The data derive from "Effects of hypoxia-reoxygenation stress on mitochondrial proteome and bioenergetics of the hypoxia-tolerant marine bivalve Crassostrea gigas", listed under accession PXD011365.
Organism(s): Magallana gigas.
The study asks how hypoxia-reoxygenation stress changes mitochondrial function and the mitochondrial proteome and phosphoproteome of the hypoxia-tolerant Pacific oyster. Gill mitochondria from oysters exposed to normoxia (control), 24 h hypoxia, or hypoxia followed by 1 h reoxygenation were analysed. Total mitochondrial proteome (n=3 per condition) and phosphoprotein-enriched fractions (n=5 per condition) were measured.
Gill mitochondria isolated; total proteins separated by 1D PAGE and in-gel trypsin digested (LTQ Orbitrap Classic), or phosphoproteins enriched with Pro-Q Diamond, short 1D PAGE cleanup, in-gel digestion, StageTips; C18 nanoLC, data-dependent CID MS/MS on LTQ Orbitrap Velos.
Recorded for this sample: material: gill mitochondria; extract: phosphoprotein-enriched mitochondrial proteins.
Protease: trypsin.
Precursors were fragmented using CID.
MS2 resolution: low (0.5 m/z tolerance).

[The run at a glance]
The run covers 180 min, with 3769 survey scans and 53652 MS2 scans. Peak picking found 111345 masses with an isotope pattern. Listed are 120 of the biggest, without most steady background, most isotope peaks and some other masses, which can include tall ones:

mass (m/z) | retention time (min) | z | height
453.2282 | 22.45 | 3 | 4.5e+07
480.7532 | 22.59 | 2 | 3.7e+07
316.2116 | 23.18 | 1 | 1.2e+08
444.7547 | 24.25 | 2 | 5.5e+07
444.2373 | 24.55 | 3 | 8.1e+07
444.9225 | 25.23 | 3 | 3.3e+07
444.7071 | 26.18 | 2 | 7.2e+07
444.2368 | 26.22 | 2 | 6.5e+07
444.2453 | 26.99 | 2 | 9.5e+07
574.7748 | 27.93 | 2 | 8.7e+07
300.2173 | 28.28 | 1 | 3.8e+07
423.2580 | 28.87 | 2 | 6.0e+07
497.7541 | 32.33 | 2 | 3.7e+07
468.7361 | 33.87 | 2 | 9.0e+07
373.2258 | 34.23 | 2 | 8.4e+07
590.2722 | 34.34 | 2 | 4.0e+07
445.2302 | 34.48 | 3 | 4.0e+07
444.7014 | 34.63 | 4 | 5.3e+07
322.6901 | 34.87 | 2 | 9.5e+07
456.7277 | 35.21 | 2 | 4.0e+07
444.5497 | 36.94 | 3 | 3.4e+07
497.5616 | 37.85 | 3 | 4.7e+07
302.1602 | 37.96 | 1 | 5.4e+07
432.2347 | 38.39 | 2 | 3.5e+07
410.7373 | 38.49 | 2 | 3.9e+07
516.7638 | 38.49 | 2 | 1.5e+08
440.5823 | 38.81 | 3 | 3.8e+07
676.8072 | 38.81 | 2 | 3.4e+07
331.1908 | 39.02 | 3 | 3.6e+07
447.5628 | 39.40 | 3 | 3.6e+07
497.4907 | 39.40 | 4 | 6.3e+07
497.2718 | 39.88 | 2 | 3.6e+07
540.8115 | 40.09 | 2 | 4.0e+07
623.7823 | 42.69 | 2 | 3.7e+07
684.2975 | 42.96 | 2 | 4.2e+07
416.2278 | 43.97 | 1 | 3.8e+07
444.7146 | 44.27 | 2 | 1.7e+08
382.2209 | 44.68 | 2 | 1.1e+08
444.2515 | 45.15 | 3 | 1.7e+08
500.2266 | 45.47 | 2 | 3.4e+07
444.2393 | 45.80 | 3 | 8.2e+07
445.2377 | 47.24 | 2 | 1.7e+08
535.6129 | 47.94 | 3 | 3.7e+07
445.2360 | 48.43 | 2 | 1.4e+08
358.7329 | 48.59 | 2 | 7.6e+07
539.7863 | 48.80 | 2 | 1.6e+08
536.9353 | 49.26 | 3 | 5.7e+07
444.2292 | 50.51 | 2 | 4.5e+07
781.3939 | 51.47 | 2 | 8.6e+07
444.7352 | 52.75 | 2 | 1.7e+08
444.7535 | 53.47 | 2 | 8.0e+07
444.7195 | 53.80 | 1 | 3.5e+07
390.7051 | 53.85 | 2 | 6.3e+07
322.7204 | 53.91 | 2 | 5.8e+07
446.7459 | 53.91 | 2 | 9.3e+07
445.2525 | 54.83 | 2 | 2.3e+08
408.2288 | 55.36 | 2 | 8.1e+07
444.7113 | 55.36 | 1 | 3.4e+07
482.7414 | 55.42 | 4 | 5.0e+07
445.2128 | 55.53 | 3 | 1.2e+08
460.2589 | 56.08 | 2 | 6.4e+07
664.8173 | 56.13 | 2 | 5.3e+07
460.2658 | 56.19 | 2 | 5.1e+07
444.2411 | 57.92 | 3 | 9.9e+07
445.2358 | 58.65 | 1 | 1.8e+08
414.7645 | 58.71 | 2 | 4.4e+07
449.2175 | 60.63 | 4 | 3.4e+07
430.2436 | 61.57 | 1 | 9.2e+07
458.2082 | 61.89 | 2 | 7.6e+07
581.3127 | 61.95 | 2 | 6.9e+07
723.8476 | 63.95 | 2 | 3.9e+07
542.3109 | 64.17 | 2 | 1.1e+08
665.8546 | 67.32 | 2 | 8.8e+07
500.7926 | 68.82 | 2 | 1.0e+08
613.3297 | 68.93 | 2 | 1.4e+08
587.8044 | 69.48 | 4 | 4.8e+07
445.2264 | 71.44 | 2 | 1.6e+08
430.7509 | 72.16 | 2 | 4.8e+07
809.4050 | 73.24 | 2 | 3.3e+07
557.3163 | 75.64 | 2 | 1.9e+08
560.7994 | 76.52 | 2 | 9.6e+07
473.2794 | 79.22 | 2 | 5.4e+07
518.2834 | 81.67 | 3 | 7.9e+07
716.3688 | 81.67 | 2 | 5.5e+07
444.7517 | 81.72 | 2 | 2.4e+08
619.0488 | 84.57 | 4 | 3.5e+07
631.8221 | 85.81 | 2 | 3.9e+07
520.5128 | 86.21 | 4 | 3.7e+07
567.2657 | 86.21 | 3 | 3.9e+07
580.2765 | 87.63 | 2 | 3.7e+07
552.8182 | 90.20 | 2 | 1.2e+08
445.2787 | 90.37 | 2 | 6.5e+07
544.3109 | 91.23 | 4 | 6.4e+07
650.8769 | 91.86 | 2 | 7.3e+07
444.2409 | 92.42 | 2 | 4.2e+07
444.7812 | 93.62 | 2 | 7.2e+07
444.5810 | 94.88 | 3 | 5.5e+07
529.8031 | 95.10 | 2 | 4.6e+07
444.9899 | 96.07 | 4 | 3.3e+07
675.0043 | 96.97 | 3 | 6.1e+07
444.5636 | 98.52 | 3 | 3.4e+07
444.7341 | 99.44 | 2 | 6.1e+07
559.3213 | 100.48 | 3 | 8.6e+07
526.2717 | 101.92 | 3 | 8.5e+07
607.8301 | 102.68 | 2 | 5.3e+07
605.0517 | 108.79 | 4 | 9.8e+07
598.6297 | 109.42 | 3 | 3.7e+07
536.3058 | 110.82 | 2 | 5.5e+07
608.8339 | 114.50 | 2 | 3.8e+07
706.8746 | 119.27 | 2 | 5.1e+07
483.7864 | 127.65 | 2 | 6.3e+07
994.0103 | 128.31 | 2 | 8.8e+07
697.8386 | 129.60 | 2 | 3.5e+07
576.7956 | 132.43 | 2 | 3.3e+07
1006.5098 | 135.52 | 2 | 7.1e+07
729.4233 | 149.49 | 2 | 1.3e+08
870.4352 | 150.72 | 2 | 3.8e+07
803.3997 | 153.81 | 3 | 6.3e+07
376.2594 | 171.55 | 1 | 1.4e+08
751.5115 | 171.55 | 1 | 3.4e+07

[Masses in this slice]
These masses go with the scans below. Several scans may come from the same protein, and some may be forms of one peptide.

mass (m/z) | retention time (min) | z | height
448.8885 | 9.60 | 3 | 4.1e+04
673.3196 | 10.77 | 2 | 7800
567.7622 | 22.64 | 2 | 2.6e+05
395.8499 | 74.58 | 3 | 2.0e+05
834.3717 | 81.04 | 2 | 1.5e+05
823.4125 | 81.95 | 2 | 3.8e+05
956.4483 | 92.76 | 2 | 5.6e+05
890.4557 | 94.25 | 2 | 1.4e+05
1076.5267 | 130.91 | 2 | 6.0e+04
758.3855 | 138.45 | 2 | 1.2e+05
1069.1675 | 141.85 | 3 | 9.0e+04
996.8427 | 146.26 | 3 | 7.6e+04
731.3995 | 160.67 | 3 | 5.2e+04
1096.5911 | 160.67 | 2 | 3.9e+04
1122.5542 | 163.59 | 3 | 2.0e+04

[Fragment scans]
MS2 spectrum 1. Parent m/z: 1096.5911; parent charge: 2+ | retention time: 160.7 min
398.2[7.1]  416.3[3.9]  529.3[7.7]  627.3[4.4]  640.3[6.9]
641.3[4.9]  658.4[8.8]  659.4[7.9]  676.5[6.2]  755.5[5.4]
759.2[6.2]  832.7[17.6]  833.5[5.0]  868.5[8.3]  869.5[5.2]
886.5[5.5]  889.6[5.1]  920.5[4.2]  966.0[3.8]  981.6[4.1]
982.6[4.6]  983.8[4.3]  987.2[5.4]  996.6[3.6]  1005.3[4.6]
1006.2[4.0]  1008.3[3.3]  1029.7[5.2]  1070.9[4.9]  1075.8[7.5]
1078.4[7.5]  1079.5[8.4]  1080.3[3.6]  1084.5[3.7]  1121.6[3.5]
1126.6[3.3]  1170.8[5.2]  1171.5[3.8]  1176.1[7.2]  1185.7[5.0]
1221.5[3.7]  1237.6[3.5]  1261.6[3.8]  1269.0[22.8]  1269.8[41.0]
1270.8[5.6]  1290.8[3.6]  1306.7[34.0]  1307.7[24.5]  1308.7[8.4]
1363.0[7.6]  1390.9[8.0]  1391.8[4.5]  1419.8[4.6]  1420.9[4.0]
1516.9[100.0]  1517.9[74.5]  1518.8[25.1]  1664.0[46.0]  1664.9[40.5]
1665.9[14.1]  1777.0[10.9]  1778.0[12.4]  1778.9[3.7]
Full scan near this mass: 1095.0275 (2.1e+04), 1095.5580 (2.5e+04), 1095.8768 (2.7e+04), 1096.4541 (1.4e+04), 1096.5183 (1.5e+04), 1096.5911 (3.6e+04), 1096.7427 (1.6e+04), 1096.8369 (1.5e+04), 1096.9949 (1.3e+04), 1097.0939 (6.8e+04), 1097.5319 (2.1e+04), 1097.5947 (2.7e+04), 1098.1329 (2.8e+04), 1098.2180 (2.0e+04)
Peak labels:
627.3,y5
868.5,y7
981.6,y8
1306.7,y11
1516.9,y13
1664.0,y14
832.7,y14²⁺
1777.0,y15
416.3,b4
529.3,b5
676.5,b6
886.5,b8
398.2,b4-H2O
658.4,b6-H2O
1307.7,y11+i
1517.9,y13+i
1664.9,y14+i
1778.0,y15+i
Top candidate: NSTIIFPLPIDLLQSFMSR
Match confidence: near certain
From: Band 7 domain-containing protein (A0A8W8KSQ9, Magallana gigas)

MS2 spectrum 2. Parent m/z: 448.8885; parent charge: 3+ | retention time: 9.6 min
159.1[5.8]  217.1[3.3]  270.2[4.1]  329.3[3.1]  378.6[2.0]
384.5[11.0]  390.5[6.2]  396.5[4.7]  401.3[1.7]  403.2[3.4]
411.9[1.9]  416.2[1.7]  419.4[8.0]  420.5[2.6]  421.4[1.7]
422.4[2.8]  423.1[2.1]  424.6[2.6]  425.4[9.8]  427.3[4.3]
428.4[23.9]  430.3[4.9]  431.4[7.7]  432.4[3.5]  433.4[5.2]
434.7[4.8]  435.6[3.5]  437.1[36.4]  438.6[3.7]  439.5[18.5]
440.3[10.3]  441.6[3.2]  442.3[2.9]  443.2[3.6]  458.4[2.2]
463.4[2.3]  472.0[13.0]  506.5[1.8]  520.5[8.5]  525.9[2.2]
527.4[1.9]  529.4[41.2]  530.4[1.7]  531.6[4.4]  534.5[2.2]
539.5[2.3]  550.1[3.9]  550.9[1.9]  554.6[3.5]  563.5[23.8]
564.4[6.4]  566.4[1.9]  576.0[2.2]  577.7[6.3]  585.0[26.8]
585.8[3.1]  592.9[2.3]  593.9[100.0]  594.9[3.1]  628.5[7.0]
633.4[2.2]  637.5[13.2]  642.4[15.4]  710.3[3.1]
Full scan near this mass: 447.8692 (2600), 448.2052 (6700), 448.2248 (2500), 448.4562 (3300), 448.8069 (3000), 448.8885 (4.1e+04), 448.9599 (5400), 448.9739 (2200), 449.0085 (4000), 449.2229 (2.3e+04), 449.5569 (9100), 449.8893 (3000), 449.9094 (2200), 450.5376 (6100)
Peak labels:
329.3,y3
472.0,y9²⁺
529.4,y10²⁺
593.9,y11²⁺
637.5,y12²⁺
159.1,b2
403.2,b4
520.5,y10-H2O²⁺
585.0,y11-H2O²⁺
425.4,y12³⁺ or y4-H2O
Top candidate: ASEDGKVNTNGPR
Match confidence: near certain
From: Synaptosomal-associated protein (A0A8W8HQ77, Magallana gigas)

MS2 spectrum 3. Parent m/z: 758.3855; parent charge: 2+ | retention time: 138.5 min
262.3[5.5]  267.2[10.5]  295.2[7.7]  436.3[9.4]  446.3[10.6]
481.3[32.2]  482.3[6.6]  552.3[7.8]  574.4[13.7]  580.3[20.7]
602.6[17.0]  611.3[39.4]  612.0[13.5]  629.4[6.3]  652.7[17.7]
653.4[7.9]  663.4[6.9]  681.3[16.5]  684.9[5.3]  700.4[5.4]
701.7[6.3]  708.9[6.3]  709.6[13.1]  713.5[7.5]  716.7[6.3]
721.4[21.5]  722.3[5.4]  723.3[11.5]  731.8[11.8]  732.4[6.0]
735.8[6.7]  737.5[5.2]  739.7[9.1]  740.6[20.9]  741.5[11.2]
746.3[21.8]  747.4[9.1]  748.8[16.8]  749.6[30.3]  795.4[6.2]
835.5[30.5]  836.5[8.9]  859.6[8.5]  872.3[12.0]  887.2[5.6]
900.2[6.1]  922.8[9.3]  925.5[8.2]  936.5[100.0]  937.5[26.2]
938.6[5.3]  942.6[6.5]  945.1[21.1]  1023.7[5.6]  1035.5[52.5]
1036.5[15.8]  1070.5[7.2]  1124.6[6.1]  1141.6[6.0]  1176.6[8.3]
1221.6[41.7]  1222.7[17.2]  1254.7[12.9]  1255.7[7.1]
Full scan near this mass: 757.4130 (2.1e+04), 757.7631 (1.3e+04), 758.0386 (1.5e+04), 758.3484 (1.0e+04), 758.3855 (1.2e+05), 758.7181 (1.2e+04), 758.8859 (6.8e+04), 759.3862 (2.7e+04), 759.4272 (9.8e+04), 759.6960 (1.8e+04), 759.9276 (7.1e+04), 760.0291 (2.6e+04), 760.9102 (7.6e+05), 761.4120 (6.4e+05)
Peak labels: nothing assigned
Top candidate: unidentified

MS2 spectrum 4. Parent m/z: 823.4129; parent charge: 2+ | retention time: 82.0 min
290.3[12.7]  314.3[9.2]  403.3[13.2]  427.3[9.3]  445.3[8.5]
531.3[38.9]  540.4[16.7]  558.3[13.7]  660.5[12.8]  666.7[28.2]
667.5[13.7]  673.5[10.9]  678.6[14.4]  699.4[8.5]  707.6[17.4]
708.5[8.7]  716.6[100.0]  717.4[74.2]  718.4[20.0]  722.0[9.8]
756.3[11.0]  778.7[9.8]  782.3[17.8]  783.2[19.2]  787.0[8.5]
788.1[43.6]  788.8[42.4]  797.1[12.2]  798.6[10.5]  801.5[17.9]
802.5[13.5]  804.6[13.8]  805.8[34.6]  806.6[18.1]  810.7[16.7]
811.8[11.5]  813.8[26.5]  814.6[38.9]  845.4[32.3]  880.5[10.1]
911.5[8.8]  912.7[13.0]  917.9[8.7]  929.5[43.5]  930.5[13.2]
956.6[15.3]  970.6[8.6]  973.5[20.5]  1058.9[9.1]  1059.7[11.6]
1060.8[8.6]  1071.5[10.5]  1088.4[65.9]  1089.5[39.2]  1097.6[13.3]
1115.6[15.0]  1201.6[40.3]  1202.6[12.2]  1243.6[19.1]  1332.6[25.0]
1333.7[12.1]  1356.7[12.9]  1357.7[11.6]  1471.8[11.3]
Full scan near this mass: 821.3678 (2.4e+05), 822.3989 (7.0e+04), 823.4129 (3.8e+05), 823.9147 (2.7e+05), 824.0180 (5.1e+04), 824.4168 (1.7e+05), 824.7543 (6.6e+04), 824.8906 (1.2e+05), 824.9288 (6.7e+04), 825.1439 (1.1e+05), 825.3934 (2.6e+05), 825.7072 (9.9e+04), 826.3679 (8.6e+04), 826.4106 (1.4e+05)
Peak labels:
290.3,y2
403.3,y3
531.3,y4
717.4,y6
845.4,y7
973.5,y8
1088.4,y9
1201.6,y10
1332.6,y11
716.6,y12²⁺
314.3,b3
445.3,b4
558.3,b5
673.5,b6
801.5,b7
929.5,b8
1115.6,b10
1243.6,b11
1356.7,b12
1471.8,b13
1071.5,y9-NH3
427.3,b4-H2O
540.4,b5-H2O
911.5,b8-H2O
1097.6,b10-H2O
814.6,prec-H2O²⁺
718.4,y6+i
930.5,b8+i
1089.5,y9+i
1202.6,y10+i
1333.7,y11+i
1357.7,b12+i
Top candidate: TIVMLDQQGEQLDR
Match confidence: near certain
From: Synaptosomal-associated protein (A0A8W8HQ77, Magallana gigas)

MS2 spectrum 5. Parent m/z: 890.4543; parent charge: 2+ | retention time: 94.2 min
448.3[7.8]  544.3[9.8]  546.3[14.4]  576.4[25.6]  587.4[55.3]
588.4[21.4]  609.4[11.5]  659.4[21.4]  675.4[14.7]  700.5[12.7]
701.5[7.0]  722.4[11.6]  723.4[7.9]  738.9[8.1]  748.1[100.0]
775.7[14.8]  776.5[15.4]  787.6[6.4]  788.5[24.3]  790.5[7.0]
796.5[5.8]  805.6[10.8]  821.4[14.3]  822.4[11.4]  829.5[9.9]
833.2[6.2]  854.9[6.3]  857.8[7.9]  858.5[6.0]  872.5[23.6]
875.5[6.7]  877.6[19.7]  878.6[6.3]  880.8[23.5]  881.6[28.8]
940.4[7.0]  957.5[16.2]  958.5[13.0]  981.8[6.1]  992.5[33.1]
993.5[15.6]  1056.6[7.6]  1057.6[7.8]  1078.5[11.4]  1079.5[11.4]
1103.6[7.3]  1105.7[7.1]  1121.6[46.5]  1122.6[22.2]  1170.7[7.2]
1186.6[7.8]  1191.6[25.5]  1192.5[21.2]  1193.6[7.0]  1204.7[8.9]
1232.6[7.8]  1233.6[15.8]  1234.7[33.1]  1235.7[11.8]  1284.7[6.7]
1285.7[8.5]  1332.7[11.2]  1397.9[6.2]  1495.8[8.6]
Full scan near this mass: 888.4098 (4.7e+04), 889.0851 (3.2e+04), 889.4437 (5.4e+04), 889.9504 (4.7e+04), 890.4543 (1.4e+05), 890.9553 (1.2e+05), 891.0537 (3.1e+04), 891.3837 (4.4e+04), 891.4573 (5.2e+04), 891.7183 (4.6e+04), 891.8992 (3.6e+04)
Peak labels:
448.3,y4
576.4,y6
675.4,y7
776.5,y8
877.6,y9
992.5,y10
1121.6,y11
1234.7,y12
1397.9,y13
748.1,y14²⁺
805.6,y15²⁺
546.3,b5
659.4,b6
788.5,b7
1105.7,b10
1204.7,b11
1332.7,b13
1103.6,y11-H2O
796.5,y15-H2O²⁺
1186.6,b11-H2O
875.5,a8
1233.6,a12
881.6,prec-H2O²⁺
878.6,y9+i
993.5,y10+i
1122.6,y11+i
1235.7,y12+i
Top candidate: IGDPYLEDTTVGATISK
Match confidence: near certain
From: Aldehyde dehydrogenase domain-containing protein (A0A8W8MEV5, Magallana gigas)

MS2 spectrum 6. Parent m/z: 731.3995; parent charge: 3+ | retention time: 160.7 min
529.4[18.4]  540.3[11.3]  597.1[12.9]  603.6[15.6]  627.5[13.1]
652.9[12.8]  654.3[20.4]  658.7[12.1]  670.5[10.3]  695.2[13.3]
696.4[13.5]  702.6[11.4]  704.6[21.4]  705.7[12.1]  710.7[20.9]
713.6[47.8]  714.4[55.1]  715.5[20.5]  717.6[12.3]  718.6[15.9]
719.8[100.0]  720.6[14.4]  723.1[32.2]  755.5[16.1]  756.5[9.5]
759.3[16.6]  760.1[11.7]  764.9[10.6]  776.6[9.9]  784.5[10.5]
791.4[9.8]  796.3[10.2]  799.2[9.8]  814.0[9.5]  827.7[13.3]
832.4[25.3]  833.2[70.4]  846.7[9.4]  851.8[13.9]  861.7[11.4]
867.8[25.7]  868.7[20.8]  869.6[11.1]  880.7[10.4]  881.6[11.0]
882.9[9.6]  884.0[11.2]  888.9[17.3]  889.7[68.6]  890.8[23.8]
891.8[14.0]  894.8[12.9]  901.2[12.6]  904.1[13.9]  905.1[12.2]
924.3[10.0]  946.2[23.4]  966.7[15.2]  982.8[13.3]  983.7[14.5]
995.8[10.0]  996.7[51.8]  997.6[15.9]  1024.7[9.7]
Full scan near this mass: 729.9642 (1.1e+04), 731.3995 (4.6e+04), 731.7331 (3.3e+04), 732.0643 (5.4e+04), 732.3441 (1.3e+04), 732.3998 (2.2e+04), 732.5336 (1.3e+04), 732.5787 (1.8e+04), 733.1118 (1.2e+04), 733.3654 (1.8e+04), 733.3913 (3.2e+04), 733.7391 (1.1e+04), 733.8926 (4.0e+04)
Peak labels:
540.3,y4
627.5,y5
755.5,y6
529.4,b5
983.7,b9
719.8,b13²⁺
710.7,y12²⁺ or b13-H2O²⁺
756.5,y6+i
Top candidate: NSTIIFPLPIDLLQSFMSR
Match confidence: near certain
From: Band 7 domain-containing protein (A0A8W8KSQ9, Magallana gigas)

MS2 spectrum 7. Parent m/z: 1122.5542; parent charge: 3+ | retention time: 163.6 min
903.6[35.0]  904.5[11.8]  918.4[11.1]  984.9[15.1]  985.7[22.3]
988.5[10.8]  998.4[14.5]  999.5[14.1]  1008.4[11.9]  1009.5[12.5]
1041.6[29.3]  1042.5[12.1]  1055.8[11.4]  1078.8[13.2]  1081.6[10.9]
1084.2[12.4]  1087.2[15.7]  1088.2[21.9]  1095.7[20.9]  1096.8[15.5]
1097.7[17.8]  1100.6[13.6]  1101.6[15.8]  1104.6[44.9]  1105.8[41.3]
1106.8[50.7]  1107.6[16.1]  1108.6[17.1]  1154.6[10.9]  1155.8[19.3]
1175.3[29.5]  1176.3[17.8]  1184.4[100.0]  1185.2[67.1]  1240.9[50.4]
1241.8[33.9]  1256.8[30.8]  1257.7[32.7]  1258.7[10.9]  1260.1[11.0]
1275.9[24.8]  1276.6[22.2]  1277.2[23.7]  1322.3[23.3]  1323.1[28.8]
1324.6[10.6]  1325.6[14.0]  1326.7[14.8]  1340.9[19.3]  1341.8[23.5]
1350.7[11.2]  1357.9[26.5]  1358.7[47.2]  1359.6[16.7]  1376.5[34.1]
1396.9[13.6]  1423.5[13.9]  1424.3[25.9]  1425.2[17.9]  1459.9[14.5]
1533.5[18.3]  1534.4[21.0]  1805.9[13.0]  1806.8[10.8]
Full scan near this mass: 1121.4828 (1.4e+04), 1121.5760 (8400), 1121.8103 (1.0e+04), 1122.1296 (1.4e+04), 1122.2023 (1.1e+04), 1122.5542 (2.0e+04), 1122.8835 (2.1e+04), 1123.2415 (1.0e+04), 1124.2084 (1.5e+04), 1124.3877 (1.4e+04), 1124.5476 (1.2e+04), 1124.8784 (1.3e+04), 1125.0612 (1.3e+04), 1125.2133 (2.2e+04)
Peak labels:
918.4,y8
1805.9,y17
903.6,y17²⁺
984.9,y18²⁺
1041.6,y19²⁺
1155.8,y21²⁺
1184.4,y22²⁺
1240.9,y23²⁺
1276.6,y24²⁺
1340.9,y25²⁺
1376.5,y26²⁺
1533.5,y29²⁺
998.4,b9
1154.6,b11
1396.9,b13
1806.8,y17+i
Top candidate: WLGEQAEALGVEIYPGYAASEVLFHEDGSVK with an M+1 precursor
Match confidence: very likely
From: Electron transfer flavoprotein-ubiquinone oxidoreductase (A0A8W8LAQ8, Magallana gigas)

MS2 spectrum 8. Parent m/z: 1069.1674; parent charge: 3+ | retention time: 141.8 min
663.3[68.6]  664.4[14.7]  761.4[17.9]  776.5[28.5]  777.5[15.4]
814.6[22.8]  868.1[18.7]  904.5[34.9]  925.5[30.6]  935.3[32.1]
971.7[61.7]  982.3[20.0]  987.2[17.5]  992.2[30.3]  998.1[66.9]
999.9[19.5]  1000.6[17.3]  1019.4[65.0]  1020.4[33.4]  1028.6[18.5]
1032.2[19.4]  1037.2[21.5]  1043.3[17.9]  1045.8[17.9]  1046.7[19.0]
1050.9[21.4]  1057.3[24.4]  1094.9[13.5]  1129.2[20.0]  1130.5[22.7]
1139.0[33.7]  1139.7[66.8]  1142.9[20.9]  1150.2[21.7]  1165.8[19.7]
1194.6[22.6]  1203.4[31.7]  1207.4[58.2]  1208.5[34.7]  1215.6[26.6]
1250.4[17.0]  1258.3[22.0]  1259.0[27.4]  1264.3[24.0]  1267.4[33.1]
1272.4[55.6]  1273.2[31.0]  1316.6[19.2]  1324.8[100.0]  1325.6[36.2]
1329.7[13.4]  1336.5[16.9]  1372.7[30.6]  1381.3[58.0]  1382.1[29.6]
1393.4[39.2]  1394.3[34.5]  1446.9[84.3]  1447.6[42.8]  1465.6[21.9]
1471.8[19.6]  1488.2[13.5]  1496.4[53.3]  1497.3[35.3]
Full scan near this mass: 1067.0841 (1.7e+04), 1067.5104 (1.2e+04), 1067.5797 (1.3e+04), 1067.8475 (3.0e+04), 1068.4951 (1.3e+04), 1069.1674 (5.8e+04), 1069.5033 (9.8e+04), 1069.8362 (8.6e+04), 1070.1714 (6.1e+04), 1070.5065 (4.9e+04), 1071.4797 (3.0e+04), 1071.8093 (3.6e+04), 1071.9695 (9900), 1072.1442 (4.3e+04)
Peak labels:
663.3,y5
776.5,y6
904.5,y7
1019.4,y8
1207.4,y10
1336.5,y11
1465.6,y12
868.1,y14²⁺
925.5,y15²⁺
982.3,y16²⁺
1139.0,y19²⁺
1203.4,y20²⁺
1267.4,y21²⁺
1324.8,y22²⁺
1381.3,y23²⁺
1446.9,y24²⁺
1496.4,y25²⁺
998.1,y25³⁺
1471.8,b13
814.6,b14²⁺
935.3,b16²⁺
999.9,b17²⁺
1028.6,b18²⁺
1272.4,b22²⁺
1393.4,b24²⁺
1037.2,y17-H2O²⁺
1215.6,b21²⁺ or a11
664.4,y5+i
777.5,y6+i
1020.4,y8+i
1208.5,y10+i
Top candidate: TIVMLDQQGEQLDRIEEGMDQINQDMR
Match confidence: near certain
From: Synaptosomal-associated protein (A0A8W8HQ77, Magallana gigas)

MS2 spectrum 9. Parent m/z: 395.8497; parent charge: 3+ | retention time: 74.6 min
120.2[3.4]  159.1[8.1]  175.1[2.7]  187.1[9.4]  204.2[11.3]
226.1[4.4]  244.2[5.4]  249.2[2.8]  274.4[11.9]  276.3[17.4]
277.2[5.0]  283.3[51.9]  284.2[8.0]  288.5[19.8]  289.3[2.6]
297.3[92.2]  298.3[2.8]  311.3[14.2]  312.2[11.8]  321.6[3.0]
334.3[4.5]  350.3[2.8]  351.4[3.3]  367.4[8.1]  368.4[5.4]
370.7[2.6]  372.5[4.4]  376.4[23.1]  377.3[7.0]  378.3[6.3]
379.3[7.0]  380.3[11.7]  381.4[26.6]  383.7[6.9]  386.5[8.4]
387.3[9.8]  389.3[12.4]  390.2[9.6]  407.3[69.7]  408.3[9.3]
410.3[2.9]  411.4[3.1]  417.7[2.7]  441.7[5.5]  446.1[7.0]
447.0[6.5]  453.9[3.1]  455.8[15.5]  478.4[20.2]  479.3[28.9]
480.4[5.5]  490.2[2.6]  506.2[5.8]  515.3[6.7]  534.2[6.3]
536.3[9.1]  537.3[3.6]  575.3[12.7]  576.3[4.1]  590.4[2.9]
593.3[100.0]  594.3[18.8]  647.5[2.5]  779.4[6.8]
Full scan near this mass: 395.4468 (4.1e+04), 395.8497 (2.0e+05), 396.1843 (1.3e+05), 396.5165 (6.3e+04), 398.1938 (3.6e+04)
Peak labels:
175.1,y1
276.3,y2
407.3,y3
204.2,y3²⁺
370.7,y5²⁺
244.2,b2
446.1,b4
779.4,b6
455.8,b7²⁺
389.3,y3-H2O
226.1,b2-H2O
381.4,b6-H2O²⁺
297.3,y4²⁺ or b5²⁺
575.3,b5-H2O or y4-H2O
593.3,y4 or b5
120.2,imm F
159.1,imm W
408.3,y3+i
Top candidate: DKDSFWMTR
Match confidence: near certain
From: Actin-related protein 2 (CGI_10013850, K1QFS4, Magallana gigas)

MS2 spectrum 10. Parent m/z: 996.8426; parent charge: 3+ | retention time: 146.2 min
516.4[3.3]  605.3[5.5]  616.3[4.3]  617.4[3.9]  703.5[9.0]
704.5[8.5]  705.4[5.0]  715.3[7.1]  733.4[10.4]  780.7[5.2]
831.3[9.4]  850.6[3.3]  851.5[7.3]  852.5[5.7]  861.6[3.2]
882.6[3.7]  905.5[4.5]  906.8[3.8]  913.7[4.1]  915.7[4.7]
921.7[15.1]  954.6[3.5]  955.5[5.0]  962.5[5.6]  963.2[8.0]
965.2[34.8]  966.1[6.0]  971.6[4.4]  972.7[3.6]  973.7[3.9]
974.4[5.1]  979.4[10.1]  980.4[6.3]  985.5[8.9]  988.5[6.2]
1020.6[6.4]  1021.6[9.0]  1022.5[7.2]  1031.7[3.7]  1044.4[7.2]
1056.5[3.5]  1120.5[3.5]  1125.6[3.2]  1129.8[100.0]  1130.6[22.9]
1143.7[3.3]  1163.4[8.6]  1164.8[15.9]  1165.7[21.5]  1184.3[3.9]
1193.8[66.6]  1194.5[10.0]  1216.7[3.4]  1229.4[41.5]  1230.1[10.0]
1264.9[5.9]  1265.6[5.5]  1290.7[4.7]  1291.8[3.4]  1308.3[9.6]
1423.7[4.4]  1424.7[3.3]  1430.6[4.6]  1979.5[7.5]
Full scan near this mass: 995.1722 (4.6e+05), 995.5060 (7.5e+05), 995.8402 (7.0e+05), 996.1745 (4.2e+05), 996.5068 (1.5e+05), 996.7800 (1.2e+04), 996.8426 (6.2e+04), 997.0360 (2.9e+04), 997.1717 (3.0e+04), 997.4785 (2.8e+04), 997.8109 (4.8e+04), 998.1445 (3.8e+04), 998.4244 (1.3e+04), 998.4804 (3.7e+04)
Peak labels: nothing assigned
Top candidate: unassigned

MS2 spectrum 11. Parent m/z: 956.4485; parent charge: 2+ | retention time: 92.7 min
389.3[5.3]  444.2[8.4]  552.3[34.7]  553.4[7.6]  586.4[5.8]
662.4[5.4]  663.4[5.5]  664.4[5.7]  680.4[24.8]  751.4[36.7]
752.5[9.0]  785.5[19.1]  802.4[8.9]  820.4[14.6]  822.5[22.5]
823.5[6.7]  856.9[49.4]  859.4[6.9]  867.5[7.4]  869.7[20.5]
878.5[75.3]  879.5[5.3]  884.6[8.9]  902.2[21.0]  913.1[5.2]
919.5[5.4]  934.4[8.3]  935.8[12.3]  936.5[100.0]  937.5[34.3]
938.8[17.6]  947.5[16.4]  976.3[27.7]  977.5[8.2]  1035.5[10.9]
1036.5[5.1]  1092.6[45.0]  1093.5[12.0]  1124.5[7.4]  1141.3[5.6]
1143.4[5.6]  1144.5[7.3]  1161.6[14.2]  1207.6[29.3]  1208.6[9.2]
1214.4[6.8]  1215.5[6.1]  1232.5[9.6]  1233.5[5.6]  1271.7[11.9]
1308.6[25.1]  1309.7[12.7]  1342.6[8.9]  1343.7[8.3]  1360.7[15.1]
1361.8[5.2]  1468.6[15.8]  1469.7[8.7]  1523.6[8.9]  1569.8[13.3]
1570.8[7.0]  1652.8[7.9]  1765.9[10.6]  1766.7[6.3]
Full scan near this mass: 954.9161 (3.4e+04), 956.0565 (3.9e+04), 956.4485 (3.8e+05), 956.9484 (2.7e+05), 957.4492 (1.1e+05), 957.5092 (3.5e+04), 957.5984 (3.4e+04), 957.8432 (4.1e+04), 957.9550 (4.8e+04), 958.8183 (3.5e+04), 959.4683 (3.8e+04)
Peak labels: nothing assigned
Top candidate: no confident match

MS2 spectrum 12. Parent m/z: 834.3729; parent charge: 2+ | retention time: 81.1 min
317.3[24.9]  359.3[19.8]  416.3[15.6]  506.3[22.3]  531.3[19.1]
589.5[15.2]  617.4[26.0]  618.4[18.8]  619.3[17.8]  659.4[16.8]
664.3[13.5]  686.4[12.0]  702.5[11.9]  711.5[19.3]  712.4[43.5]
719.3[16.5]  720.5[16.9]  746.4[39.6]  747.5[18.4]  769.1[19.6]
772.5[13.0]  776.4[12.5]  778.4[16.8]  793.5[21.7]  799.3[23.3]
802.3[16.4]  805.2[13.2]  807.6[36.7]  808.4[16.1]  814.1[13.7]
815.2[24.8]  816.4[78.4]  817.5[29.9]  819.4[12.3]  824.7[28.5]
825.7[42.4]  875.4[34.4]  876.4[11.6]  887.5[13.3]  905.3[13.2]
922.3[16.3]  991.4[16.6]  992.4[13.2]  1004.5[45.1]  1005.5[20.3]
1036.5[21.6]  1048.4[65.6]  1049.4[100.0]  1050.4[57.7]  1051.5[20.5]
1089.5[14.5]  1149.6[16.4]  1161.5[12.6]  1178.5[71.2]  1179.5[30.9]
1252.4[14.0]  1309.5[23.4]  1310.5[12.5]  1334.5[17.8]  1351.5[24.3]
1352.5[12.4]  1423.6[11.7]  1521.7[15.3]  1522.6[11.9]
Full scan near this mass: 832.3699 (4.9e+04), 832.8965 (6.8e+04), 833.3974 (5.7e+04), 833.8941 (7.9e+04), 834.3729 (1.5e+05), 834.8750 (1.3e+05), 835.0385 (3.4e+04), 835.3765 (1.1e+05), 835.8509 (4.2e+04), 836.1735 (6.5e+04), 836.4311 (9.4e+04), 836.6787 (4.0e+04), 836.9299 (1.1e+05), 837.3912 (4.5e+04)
Peak labels:
317.3,y3
416.3,y4
531.3,y5
659.4,y6
746.4,y7
875.4,y8
1004.5,y9
1178.5,y10
1309.5,y11
1423.6,y12
712.4,y12²⁺
769.1,y13²⁺
359.3,b3
664.3,b5
922.3,b7
1252.4,b10
1351.5,b11
1521.7,b13
1161.5,y10-NH3
905.3,b7-NH3
991.4,b8-H2O
1334.5,b11-NH3
825.7,prec-H2O²⁺
747.5,y7+i
876.4,y8+i
1005.5,y9+i
1179.5,y10+i
1310.5,y11+i
1352.5,b11+i
1522.6,b13+i
Top candidate: MLNMC[Propionamide]EESQDVGIK
Match confidence: very likely
From: Synaptosomal-associated protein (A0A8W8HQ77, Magallana gigas)

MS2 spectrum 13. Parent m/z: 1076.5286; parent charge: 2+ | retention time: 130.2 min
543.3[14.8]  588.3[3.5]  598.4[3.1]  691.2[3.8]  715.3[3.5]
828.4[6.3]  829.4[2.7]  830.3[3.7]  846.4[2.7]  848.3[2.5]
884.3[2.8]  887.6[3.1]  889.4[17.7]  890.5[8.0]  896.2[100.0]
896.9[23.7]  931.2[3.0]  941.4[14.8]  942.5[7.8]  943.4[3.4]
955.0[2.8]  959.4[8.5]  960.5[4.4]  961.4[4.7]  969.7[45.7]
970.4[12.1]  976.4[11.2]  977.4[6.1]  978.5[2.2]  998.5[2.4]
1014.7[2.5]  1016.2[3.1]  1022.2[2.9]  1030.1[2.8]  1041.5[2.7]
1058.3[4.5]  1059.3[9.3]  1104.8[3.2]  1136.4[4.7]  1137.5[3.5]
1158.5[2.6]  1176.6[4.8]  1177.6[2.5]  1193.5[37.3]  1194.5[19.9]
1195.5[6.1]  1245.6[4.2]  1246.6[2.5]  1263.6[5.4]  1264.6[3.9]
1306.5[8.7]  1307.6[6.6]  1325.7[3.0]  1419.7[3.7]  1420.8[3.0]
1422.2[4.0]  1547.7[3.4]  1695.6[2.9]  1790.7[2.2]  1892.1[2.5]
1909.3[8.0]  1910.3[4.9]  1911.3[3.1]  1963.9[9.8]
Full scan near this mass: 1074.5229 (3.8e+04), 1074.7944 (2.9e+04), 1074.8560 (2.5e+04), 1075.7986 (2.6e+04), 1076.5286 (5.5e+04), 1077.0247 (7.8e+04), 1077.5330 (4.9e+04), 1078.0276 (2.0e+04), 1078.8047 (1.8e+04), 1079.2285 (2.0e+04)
Peak labels:
588.3,y5
889.4,y8
976.4,y9
1136.4,y10
1193.5,y11
1306.5,y12
1419.7,y13
1790.7,y17
896.2,y17²⁺
969.7,y18²⁺
846.4,b8
959.4,b9
1176.6,b11
1263.6,b12
1695.6,b16
715.3,b7-H2O
828.4,b8-H2O
941.4,b9-H2O
998.5,b10-H2O
1158.5,b11-H2O
1245.6,b12-H2O
829.4,b8-H2O+i
890.5,y8+i
942.5,b9-H2O+i
960.5,b9+i
977.4,y9+i
1137.5,y10+i
1177.6,b11+i
1194.5,y11+i
1246.6,b12-H2O+i
1264.6,b12+i
1307.6,y12+i
1420.8,y13+i
Top candidate: LTFPGGC[Carbamidomethyl]LIGC[Carbamidomethyl]SPGFMNVPK
Match confidence: very likely
From: Electron transfer flavoprotein-ubiquinone oxidoreductase (A0A8W8LAQ8, Magallana gigas)

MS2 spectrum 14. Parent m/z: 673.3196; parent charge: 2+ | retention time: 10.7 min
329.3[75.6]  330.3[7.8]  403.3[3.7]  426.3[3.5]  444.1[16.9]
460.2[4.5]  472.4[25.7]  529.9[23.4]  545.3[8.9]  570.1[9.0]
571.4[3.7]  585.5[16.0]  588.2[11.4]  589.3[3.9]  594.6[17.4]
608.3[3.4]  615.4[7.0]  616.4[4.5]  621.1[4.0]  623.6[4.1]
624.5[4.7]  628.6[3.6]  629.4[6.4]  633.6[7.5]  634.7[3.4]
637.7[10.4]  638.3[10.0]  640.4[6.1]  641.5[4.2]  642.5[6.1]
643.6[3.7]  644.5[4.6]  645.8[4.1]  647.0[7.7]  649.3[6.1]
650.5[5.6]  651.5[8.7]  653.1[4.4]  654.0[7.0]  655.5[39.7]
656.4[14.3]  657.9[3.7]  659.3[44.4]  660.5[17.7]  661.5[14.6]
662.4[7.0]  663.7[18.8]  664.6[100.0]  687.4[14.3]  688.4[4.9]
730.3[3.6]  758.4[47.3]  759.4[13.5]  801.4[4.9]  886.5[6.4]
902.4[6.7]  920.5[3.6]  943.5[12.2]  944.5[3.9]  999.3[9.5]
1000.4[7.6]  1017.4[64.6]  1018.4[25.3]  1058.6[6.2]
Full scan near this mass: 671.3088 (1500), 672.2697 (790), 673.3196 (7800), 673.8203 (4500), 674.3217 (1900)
Compared with scan 2, the neutral mass is about 0.98 Da heavier. Shared peaks include that scan's b4, y3, y9²⁺ and y10²⁺.
Peak labels:
329.3,y3
545.3,y5
659.3,y6
758.4,y7
886.5,y8
943.5,y9
472.4,y9²⁺
1058.6,y10
529.9,y10²⁺
594.6,y11²⁺
403.3,b4
460.2,b5
588.2,b6
687.4,b7
801.4,b8
902.4,b9
1017.4,b10
426.3,y4-H2O
444.1,y4 or y8²⁺
664.6,prec-H2O²⁺
589.3,b6+i
660.5,y6+i
688.4,b7+i
759.4,y7+i
944.5,y9+i
1018.4,b10+i
Top candidate: ASEDGKVNTN[Deamidated]GPR
Match confidence: near certain
From: Synaptosomal-associated protein (A0A8W8HQ77, Magallana gigas)

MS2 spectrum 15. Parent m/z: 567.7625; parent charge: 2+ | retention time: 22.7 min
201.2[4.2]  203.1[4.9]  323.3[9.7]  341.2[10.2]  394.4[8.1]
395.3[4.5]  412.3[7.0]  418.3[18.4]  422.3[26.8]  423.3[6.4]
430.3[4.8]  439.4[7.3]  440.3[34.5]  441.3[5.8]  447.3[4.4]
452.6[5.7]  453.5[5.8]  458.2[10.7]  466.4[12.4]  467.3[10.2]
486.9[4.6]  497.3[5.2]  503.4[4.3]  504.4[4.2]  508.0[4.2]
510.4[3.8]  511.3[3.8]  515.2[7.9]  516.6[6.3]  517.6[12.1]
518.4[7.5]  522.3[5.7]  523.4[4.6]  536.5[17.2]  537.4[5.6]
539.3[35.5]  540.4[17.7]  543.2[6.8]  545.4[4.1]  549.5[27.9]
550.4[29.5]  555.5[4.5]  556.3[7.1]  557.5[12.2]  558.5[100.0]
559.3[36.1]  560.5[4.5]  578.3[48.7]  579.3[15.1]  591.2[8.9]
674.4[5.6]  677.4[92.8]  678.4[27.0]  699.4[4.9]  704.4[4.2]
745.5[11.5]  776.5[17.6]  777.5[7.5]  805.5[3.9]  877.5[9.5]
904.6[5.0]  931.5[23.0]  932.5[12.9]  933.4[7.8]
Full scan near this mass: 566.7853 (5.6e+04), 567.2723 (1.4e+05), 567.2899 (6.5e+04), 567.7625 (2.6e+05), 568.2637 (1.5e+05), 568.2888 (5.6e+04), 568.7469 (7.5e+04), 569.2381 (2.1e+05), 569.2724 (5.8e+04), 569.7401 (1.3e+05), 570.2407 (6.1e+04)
Peak labels:
418.3,y4
578.3,y5
677.4,y6
776.5,y7
877.5,y8
439.4,y8²⁺
503.4,y10²⁺
458.2,b5
557.5,b6
931.5,y9-NH3
341.2,b4-H2O
440.3,b5-H2O
539.3,b6-H2O
699.4,b7-H2O
558.5,prec-H2O²⁺
441.3,b5-H2O+i
579.3,y5+i
678.4,y6+i
777.5,y7+i
932.5,y9-NH3+i
Top candidate: EGATVVC[Carbamidomethyl]GGER
Match confidence: near certain
From: Aldehyde dehydrogenase domain-containing protein (A0A8W8MEV5, Magallana gigas)

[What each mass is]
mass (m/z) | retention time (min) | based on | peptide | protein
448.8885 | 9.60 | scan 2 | ASEDGKVNTNGPR | Synaptosomal-associated protein (A0A8W8HQ77)
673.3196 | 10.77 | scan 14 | ASEDGKVNTN[Deamidated]GPR | Synaptosomal-associated protein (A0A8W8HQ77)
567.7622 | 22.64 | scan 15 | EGATVVC[Carbamidomethyl]GGER | Aldehyde dehydrogenase domain-containing protein (A0A8W8MEV5)
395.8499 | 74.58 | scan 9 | DKDSFWMTR | Actin-related protein 2 (K1QFS4)
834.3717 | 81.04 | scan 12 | MLNMC[Propionamide]EESQDVGIK | Synaptosomal-associated protein (A0A8W8HQ77)
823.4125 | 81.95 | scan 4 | TIVMLDQQGEQLDR | Synaptosomal-associated protein (A0A8W8HQ77)
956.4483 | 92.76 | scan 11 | unknown | -
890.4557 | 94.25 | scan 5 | IGDPYLEDTTVGATISK | Aldehyde dehydrogenase domain-containing protein (A0A8W8MEV5)
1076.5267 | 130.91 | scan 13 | LTFPGGC[Carbamidomethyl]LIGC[Carbamidomethyl]SPGFMNVPK | Electron transfer flavoprotein-ubiquinone oxidoreductase (A0A8W8LAQ8)
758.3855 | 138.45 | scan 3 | unknown | -
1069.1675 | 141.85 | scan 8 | TIVMLDQQGEQLDRIEEGMDQINQDMR | Synaptosomal-associated protein (A0A8W8HQ77)
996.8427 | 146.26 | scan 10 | unknown | -
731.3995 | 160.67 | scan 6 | NSTIIFPLPIDLLQSFMSR | Band 7 domain-containing protein (A0A8W8KSQ9)
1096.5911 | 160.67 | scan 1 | NSTIIFPLPIDLLQSFMSR | Band 7 domain-containing protein (A0A8W8KSQ9)
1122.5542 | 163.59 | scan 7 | WLGEQAEALGVEIYPGYAASEVLFHEDGSVK with an M+1 precursor | Electron transfer flavoprotein-ubiquinone oxidoreductase (A0A8W8LAQ8)

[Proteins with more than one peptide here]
- Scans 2, 4, 8, 12 and 14: 4 peptides of Synaptosomal-associated protein (A0A8W8HQ77, Magallana gigas). These scans cover residues 42-82 and 120-132 of its 218 residues.
- Scans 5 and 15: 2 peptides of Aldehyde dehydrogenase domain-containing protein (A0A8W8MEV5, Magallana gigas). These scans cover residues 365-381 and 397-407 of its 540 residues.
- Scans 7 and 13: 2 peptides of Electron transfer flavoprotein-ubiquinone oxidoreductase (A0A8W8LAQ8, Magallana gigas). These scans cover residues 177-207 and 371-390 of its 613 residues.